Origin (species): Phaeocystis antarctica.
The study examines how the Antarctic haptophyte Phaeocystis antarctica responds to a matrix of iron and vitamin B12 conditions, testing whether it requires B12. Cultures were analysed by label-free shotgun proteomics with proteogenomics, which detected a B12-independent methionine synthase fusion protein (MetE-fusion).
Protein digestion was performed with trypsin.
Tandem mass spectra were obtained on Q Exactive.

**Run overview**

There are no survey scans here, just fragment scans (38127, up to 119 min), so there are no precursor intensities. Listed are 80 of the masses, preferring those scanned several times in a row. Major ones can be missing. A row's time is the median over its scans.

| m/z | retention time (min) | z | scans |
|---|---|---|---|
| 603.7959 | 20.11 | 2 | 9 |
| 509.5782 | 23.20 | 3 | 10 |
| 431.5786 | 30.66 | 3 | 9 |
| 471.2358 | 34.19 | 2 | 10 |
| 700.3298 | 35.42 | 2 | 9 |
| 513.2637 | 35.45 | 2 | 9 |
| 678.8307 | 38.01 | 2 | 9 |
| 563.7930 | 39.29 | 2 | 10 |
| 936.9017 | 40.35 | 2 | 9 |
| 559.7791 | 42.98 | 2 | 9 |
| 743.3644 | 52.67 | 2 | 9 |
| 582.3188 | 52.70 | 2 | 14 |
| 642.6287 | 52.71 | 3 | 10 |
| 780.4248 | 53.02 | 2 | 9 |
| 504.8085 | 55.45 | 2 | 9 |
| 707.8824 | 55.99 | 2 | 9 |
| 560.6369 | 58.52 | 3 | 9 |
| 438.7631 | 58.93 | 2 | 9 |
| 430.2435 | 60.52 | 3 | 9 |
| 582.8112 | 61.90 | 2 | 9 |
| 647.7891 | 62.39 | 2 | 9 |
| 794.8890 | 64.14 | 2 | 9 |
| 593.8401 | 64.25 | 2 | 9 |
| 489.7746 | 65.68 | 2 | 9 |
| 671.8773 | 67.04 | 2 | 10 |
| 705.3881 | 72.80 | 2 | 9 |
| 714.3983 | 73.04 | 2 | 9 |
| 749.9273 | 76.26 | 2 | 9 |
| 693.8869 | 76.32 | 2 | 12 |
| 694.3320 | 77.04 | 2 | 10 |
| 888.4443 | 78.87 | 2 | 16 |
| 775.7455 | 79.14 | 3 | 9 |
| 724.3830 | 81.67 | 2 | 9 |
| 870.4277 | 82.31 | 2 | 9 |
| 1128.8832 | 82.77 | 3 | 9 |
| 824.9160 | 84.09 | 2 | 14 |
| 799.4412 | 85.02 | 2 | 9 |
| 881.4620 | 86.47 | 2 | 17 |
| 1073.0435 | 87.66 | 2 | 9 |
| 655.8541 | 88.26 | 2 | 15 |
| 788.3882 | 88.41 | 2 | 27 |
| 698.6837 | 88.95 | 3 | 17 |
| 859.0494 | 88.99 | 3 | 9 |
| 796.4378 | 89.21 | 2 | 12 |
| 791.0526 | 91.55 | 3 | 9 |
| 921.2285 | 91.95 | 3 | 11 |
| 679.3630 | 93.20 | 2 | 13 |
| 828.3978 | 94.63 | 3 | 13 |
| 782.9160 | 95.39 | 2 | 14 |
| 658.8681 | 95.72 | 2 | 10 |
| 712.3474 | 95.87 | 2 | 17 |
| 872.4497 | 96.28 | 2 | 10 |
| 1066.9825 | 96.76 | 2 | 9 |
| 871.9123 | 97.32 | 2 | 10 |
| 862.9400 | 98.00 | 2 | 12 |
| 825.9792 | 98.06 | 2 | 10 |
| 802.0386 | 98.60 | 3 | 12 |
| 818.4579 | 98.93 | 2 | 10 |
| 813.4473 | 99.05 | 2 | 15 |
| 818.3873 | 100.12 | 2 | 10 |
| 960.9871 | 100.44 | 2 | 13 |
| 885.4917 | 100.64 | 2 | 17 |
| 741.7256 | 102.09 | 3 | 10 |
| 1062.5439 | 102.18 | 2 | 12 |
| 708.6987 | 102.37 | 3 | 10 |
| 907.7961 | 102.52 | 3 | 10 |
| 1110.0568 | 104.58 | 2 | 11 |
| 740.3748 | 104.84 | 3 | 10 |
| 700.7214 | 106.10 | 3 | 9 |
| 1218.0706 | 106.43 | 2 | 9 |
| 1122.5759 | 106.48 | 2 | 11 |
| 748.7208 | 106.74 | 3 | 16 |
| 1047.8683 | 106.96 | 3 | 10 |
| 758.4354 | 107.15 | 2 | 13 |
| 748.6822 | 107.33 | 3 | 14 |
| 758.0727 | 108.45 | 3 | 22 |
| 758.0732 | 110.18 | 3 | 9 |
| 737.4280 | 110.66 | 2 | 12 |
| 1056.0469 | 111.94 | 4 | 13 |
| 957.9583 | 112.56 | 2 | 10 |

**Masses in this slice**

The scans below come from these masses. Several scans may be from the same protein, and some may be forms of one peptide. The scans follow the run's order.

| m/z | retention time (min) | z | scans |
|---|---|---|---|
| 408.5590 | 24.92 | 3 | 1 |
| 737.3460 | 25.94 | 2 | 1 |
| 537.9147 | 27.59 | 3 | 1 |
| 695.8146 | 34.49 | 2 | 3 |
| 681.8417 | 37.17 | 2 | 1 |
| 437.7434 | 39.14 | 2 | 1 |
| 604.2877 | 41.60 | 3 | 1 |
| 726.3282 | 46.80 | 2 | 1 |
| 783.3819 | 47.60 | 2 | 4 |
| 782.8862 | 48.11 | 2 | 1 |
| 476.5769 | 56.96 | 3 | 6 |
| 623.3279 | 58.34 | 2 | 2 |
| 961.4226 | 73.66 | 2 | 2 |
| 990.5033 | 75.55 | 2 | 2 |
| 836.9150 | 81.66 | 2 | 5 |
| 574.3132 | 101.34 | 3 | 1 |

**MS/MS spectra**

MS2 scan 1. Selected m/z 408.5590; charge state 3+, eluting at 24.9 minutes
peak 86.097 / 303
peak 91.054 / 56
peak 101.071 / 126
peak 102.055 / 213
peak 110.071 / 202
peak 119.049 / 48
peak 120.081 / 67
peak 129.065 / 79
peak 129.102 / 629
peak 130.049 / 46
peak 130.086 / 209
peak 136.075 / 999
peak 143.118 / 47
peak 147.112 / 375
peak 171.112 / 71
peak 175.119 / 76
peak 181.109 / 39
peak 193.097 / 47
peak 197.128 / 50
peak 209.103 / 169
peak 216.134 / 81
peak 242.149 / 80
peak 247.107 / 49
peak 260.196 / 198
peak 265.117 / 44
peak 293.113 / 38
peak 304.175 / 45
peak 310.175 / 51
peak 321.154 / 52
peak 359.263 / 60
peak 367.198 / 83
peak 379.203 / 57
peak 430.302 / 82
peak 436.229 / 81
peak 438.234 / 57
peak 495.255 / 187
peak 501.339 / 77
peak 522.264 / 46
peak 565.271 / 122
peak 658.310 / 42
Interpreted peaks:
147.112  y1
260.196  y2
359.263  y3
430.302  y4
501.339  y5
216.134  b2
129.102  y1-H2O
130.086  y1-NH3
143.118  internal AV-CO
171.112  internal AV
242.149  internal AAV
265.117  internal YE-CO
293.113  internal YE
86.097  immonium L/I
101.071  immonium Q
102.055  immonium E
136.075  immonium Y
Assignment: SKYESQAAVLK
Confidence: 99%

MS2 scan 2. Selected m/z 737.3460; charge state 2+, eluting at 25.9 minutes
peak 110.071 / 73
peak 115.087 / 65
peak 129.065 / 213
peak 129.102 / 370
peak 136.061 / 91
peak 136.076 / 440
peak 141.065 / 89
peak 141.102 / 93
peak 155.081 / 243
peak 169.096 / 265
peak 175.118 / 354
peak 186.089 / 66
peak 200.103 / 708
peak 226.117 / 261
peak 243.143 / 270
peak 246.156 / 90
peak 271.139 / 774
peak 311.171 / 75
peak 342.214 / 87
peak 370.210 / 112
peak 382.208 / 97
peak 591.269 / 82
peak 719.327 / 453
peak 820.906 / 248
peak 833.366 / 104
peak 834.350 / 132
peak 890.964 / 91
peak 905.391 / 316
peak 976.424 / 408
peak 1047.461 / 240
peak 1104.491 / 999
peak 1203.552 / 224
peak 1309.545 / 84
Interpreted peaks:
175.118  y1
246.156  y2
591.269  y5
719.327  y7
834.350  y8
905.391  y9
976.424  y10
1047.461  y11
1104.491  y12
1203.552  y13
129.065  b2
200.103  b3
271.139  b4
370.210  b5
243.143  a4
342.214  a5
Assignment: GAAAVGAAADGASEEAR
Confidence: 90%

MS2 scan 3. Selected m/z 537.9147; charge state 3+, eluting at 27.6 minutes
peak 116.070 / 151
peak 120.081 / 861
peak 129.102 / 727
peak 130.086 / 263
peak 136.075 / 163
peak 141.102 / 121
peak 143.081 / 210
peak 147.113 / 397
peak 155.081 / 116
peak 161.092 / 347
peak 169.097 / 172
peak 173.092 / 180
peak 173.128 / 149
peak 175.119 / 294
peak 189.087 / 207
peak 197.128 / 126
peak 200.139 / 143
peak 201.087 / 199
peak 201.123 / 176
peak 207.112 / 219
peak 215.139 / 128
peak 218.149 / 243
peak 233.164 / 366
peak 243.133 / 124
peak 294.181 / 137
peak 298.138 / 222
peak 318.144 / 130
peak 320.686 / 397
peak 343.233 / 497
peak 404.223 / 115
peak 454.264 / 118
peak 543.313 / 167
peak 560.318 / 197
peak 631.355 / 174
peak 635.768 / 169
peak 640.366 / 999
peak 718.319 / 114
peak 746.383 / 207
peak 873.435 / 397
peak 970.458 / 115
Interpreted peaks:
147.113  y1
218.149  y2
718.319  y6
189.087  b2
129.102  y1-H2O
130.086  y1-NH3
200.139  y2-H2O
201.123  y2-NH3
970.458  y9-CH4SO
318.144  b3-H2O
161.092  a2
120.081  immonium F
Assignment: TSFIETNTTM[Oxidation]HDAK
Confidence: 90%

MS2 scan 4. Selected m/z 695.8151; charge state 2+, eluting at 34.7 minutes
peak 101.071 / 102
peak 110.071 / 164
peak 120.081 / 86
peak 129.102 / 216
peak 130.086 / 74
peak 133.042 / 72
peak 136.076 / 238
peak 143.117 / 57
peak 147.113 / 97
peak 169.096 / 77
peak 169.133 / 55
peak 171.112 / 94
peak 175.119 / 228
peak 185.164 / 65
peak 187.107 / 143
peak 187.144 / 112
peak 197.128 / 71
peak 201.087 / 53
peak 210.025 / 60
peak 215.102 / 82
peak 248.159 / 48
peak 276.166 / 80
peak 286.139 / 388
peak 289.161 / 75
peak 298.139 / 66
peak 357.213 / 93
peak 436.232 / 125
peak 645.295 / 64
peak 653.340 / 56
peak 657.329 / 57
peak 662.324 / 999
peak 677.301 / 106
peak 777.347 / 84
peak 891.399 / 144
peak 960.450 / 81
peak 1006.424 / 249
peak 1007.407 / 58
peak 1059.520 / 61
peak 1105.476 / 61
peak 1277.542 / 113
Interpreted peaks:
175.119  y1
289.161  y2
436.232  y3
662.324  y5
777.347  y6
891.399  y7
1006.424  y8
1105.476  y9
1277.542  y11
171.112  b2
286.139  b3
645.295  y5-NH3
143.117  a2
187.107  internal DV-CO
215.102  internal DV
120.081  immonium F
Assignment: IGDVDNDPEFNR
Confidence: 99%

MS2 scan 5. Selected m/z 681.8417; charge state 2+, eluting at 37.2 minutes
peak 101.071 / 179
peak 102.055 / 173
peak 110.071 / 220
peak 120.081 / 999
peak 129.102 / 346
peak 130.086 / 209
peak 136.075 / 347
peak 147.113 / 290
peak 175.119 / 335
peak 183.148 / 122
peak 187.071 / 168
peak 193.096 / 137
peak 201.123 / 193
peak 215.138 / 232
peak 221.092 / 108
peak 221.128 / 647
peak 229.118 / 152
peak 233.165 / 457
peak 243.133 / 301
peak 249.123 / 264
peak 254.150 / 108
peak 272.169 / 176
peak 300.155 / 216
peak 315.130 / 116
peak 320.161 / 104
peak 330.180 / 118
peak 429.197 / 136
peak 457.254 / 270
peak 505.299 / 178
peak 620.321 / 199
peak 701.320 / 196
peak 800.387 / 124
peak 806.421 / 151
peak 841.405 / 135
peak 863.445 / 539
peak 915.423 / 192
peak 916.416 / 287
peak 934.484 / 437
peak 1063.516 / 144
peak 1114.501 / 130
Interpreted peaks:
147.113  y1
505.299  y5
620.321  y6
806.421  y8
863.445  y9
934.484  y10
1063.516  y11
187.071  b2
300.155  b3
429.197  b4
129.102  y1-H2O
130.086  y1-NH3
102.055  immonium E
Assignment: ADLEAGSVDSSALK
Confidence: 99%

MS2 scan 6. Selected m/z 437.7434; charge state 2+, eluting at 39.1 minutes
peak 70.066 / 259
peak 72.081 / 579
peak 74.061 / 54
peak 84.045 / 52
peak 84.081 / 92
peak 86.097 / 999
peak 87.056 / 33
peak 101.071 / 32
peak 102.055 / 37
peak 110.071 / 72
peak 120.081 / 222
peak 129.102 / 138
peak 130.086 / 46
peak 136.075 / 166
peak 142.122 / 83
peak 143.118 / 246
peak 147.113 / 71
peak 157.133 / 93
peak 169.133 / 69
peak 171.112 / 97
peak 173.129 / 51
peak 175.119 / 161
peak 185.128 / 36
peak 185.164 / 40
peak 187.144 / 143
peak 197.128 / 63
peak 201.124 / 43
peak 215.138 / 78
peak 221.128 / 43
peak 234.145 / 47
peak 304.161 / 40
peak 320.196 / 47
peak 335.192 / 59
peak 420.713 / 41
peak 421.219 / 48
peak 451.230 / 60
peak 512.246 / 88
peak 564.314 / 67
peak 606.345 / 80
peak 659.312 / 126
Interpreted peaks:
175.119  y1
304.161  y2
451.230  y3
564.314  y4
87.056  a1
169.133  internal PV-CO
197.128  internal PV
70.066  immonium P
72.081  immonium V
84.045  immonium E-H2O
86.097  immonium L/I
102.055  immonium E
120.081  immonium F
Assignment: NPVLFER
Confidence: 98%

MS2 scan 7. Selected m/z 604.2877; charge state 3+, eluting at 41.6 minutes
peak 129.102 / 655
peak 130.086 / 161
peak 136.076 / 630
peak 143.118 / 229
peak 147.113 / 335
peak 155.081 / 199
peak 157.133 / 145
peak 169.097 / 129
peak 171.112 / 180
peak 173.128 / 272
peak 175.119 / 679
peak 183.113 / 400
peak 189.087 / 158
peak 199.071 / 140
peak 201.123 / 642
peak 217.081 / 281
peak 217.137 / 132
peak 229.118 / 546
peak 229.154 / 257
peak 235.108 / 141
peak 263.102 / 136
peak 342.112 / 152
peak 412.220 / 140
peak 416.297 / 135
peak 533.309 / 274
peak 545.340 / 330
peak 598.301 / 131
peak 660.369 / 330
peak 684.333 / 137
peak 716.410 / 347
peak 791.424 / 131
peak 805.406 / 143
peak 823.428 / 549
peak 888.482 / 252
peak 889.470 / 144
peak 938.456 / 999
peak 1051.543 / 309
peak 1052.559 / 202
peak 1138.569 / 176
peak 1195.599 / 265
Interpreted peaks:
175.119  y1
416.297  y3
545.340  y4
660.369  y5
823.428  y6
412.220  y6 2+
938.456  y7
1051.543  y8
1138.569  y9
1195.599  y10
598.301  y10 2+
229.118  b2
201.123  a2
189.087  internal DT-CO
199.071  internal DT-H2O
217.081  internal DT
136.076  immonium Y
Assignment: LDTDGNGSIDYDELKR
Confidence: 99%

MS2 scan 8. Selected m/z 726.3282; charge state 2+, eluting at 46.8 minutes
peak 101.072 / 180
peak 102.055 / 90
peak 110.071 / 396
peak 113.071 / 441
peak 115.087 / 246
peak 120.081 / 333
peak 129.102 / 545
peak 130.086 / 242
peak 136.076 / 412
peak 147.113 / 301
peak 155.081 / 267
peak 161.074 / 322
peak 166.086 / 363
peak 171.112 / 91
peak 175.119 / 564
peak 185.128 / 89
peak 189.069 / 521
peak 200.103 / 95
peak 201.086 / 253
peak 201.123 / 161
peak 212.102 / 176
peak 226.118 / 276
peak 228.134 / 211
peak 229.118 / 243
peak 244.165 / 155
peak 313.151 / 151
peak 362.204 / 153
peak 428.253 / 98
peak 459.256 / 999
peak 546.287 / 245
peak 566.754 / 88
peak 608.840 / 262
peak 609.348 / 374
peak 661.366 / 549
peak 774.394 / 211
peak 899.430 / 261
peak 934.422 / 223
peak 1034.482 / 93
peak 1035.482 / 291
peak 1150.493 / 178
Interpreted peaks:
147.113  y1
362.204  y4
459.256  y5
546.287  y6
774.394  y8
934.422  y9
1035.482  y10
1150.493  y11
189.069  b2
129.102  y1-H2O
130.086  y1-NH3
566.754  y11-H2O 2+
161.074  a2
212.102  internal PGG
313.151  internal PGGT
Assignment: GMLDTC[Carbamidomethyl]DLSPGGTK
Confidence: 99%

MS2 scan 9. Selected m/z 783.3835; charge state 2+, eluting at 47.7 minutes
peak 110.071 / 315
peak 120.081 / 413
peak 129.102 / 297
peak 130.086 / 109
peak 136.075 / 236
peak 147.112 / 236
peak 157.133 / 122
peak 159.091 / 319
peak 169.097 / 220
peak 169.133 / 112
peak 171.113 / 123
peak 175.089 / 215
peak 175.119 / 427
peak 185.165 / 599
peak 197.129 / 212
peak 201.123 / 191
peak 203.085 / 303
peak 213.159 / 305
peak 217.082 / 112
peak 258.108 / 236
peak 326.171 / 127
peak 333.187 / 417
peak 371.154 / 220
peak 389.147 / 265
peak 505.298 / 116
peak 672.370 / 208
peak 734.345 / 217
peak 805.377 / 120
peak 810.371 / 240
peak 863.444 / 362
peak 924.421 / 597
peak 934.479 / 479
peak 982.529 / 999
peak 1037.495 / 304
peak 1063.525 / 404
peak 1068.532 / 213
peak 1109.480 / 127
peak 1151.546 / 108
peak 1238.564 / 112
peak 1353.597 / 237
Interpreted peaks:
147.112  y1
505.298  y5
863.444  y9
934.479  y10
1063.525  y11
203.085  b2
389.147  b4
129.102  y1-H2O
130.086  y1-NH3
175.089  a2
258.108  internal AAD
Assignment: MAADLEAGSVDSSALK at M+1
Confidence: 90%

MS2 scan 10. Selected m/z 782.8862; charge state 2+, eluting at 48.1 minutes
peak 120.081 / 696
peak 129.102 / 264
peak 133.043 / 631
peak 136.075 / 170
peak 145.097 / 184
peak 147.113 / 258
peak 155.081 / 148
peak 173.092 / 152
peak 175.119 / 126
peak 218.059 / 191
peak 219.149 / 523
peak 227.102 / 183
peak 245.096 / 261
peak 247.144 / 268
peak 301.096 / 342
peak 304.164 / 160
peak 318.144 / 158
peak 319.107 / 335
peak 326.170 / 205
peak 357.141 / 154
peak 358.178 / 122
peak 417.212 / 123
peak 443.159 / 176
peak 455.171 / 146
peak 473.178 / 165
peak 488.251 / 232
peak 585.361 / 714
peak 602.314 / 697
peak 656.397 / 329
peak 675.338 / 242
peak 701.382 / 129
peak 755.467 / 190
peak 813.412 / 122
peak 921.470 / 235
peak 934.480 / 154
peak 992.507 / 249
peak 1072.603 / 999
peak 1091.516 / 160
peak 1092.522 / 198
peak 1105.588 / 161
Interpreted peaks:
147.113  y1
934.480  y10
129.102  y1-H2O
602.314  y6-H2O
701.382  y7-H2O
Assignment: MAADLEAGSVDSSALK
Confidence: 60%

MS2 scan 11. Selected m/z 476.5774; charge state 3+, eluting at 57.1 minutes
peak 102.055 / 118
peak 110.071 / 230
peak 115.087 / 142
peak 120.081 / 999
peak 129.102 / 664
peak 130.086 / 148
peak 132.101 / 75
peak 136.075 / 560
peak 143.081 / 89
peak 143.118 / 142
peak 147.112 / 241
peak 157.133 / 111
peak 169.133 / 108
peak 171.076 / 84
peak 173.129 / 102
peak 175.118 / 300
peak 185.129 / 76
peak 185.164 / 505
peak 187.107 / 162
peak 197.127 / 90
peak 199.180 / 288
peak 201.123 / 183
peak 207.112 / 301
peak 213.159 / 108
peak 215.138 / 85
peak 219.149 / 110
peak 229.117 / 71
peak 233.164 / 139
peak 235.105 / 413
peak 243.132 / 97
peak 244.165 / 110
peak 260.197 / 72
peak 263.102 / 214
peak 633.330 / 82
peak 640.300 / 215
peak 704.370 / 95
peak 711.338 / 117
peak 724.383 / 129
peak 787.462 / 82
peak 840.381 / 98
Interpreted peaks:
147.112  y1
640.300  y6
711.338  y7
840.381  y8
213.159  b2
129.102  y1-H2O
130.086  y1-NH3
187.107  y2-NH3
185.164  a2
102.055  immonium E
110.071  immonium H
120.081  immonium F
Assignment: LVDFLEAPHDSGK
Confidence: 90%

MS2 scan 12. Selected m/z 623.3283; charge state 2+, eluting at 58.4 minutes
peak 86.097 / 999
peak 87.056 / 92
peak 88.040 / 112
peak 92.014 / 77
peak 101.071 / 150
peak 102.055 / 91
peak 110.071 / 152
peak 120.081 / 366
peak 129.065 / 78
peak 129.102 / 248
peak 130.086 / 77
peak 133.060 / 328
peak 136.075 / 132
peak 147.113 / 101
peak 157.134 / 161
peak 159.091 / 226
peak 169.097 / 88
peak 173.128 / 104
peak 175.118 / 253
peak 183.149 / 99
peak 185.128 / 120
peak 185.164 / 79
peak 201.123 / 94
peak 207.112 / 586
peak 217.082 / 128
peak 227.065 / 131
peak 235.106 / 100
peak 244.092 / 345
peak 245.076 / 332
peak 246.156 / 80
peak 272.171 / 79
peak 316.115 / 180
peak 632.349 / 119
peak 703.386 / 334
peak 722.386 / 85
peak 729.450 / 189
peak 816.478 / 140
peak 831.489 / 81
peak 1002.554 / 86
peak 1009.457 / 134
Interpreted peaks:
175.118  y1
272.171  y2
632.349  y6
703.386  y7
201.123  b2
173.128  a2
86.097  immonium L/I
87.056  immonium N
88.040  immonium D
120.081  immonium F
Assignment: LSDNIAAAAFPR
Confidence: 90%
Also possible: DQWSPALTISK [10%]
More than one peptide fits the precursor and some of the fragments.

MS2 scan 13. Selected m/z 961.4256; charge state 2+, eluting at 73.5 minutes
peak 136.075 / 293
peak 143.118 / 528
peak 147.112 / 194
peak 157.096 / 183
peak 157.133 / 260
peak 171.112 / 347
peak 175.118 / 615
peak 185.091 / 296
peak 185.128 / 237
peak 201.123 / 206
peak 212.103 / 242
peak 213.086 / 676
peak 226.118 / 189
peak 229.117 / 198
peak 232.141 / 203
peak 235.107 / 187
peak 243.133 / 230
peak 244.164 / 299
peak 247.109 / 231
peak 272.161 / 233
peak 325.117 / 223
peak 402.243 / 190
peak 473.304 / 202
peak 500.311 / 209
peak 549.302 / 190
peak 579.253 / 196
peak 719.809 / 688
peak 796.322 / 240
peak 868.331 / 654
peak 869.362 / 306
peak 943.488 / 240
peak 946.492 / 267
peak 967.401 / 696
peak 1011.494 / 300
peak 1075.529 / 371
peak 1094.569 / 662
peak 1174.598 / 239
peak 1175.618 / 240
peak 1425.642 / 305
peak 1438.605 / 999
Interpreted peaks:
175.118  y1
579.253  y5
868.331  y7
967.401  y8
1438.605  y12
719.809  y12 2+
869.362  y15 2+
185.128  b2
272.161  b3
157.133  a2
244.164  a3
Assignment: AISPDPSTWVC[Carbamidomethyl]EESGMR
Confidence: 90%

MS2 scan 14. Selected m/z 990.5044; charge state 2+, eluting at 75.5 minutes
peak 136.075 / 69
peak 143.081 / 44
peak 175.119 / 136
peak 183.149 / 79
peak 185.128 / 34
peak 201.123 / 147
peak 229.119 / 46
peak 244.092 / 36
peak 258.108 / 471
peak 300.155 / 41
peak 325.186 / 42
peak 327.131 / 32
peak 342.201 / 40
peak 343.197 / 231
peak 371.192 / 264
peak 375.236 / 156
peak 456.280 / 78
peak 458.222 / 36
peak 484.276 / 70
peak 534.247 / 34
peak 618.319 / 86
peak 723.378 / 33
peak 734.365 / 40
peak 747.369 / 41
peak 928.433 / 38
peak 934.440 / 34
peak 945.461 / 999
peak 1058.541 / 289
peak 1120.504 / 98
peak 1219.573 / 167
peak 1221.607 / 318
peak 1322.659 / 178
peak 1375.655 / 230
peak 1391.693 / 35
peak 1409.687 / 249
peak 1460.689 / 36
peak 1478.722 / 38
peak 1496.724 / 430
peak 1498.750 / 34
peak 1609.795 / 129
Interpreted peaks:
175.119  y1
375.236  y3
618.319  y5
945.461  y8
1058.541  y9
1221.607  y10
1322.659  y11
1409.687  y12
1496.724  y13
1609.795  y14
143.081  b2
258.108  b3
371.192  b4
484.276  b5
928.433  y8-NH3
1478.722  y13-H2O
343.197  a4
456.280  a5
201.123  internal LS
229.119  internal DI
244.092  internal QD
300.155  internal ADI
342.201  internal DIL
136.075  immonium Y
Assignment: AADILSSTYLPTEQDSLR
Confidence: 99%

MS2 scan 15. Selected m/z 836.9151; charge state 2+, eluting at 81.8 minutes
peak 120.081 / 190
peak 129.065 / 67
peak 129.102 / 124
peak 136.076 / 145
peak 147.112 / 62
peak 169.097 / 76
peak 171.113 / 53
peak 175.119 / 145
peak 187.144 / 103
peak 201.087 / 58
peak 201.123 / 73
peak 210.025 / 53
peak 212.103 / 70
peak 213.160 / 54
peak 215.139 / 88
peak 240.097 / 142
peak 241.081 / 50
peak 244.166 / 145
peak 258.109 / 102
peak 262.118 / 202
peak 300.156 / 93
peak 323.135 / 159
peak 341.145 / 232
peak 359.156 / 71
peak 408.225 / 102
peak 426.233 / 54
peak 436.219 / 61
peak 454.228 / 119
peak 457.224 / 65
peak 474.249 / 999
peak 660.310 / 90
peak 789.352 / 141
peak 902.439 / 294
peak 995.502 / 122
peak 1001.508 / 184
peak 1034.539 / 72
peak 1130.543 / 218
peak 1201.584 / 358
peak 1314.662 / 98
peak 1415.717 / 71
Interpreted peaks:
175.119  y1
474.249  y4
660.310  y6
789.352  y7
902.439  y8
1001.508  y9
1130.543  y10
1201.584  y11
1314.662  y12
1415.717  y13
258.109  b2
359.156  b3
457.224  y4-NH3
240.097  b2-H2O
241.081  b2-NH3
341.145  b3-H2O
454.228  b4-H2O
995.502  b9-H2O
169.097  internal PA
187.144  internal TI-CO
201.087  internal AE
213.160  internal VL
215.139  internal TI
300.156  internal AEV
Assignment: EQTIAEVLEADPAMR
Confidence: 99%

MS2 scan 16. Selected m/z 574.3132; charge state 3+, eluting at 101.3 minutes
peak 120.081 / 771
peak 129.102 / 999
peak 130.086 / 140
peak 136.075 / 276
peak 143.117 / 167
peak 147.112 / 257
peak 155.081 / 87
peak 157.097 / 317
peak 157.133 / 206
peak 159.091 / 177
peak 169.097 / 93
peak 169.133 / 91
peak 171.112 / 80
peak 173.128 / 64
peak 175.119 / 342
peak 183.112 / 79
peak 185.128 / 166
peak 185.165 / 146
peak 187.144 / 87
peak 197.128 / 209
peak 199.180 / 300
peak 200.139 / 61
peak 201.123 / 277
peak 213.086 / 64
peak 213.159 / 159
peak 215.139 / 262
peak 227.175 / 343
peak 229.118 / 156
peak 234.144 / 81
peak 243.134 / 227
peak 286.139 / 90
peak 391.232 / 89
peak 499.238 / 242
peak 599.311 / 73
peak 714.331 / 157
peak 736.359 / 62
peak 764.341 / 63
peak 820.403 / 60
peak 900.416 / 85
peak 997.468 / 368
Interpreted peaks:
147.112  y1
234.144  y2
599.311  y5
900.416  y7
997.468  y8
499.238  y8 2+
157.097  b2
286.139  b3
130.086  y1-NH3
129.102  a2
159.091  immonium W
Assignment: GVELLLVPWDHDISK
Confidence: 99%

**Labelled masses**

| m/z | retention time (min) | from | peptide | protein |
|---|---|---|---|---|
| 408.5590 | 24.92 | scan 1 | SKYESQAAVLK | HMG box domain-containing protein (A0A7S0EI77) |
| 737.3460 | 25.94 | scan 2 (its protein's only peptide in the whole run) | GAAAVGAAADGASEEAR | Uncharacterized protein (A0A7S0HHY6) (rests on one peptide) |
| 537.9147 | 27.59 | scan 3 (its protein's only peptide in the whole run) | TSFIETNTTM[Oxidation]HDAK | cGMP-dependent protein kinase (A0A7S0I3B5) (rests on one peptide) |
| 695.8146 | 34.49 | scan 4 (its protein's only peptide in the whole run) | IGDVDNDPEFNR | Peptidase S9 prolyl oligopeptidase catalytic domain-containing protein (A0A7S0F5A7) (rests on one peptide) |
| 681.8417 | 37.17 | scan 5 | ADLEAGSVDSSALK | ATP synthase subunit d, mitochondrial (A0A7S0HXQ8) |
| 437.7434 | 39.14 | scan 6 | NPVLFER | EF-hand domain-containing protein (A0A7S0HCV4) |
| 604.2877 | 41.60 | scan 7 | LDTDGNGSIDYDELKR | EF-hand domain-containing protein (A0A7S0HCV4) |
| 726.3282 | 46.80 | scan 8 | GMLDTC[Carbamidomethyl]DLSPGGTK | HMG box domain-containing protein (A0A7S0EI77) |
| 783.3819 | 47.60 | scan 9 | MAADLEAGSVDSSALK at M+1 | ATP synthase subunit d, mitochondrial (A0A7S0HXQ8) |
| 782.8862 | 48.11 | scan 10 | MAADLEAGSVDSSALK (uncertain) | ATP synthase subunit d, mitochondrial (A0A7S0HXQ8), if the peptide is right |
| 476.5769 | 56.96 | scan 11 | LVDFLEAPHDSGK | HMG box domain-containing protein (A0A7S0EI77) |
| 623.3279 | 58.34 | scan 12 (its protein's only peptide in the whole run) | LSDNIAAAAFPR | TOG domain-containing protein (A0A7S0HX33) (rests on one peptide) |
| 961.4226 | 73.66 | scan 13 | AISPDPSTWVC[Carbamidomethyl]EESGMR | UBP-type domain-containing protein (A0A7S0EFK3) |
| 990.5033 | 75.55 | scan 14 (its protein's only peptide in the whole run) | AADILSSTYLPTEQDSLR | Uncharacterized protein (A0A7S0HEB3) (rests on one peptide) |
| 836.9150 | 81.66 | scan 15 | EQTIAEVLEADPAMR | ATP synthase subunit d, mitochondrial (A0A7S0HXQ8) |
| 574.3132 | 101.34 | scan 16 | GVELLLVPWDHDISK | carbamoyl-phosphate synthase (glutamine-hydrolyzing) (A0A7S0DZH7) |

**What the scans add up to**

- Scans 1, 8 and 11: 3 peptides of HMG box domain-containing protein (PANT1444_LOCUS9075, A0A7S0EI77). These scans cover residues 128-141, 148-160 and 244-254 of its 304 residues.
- Scans 5, 9 and 15: 3 peptides of ATP synthase subunit d, mitochondrial (PANT1444_LOCUS17895, A0A7S0HXQ8). These scans cover residues 53-68 and 191-205 of its 219 residues. Scan 10 may belong here too.
- Scans 6 and 7: 2 peptides of EF-hand domain-containing protein (PANT1444_LOCUS1744, A0A7S0HCV4). These scans cover residues 153-159 and 469-484 of its 508 residues.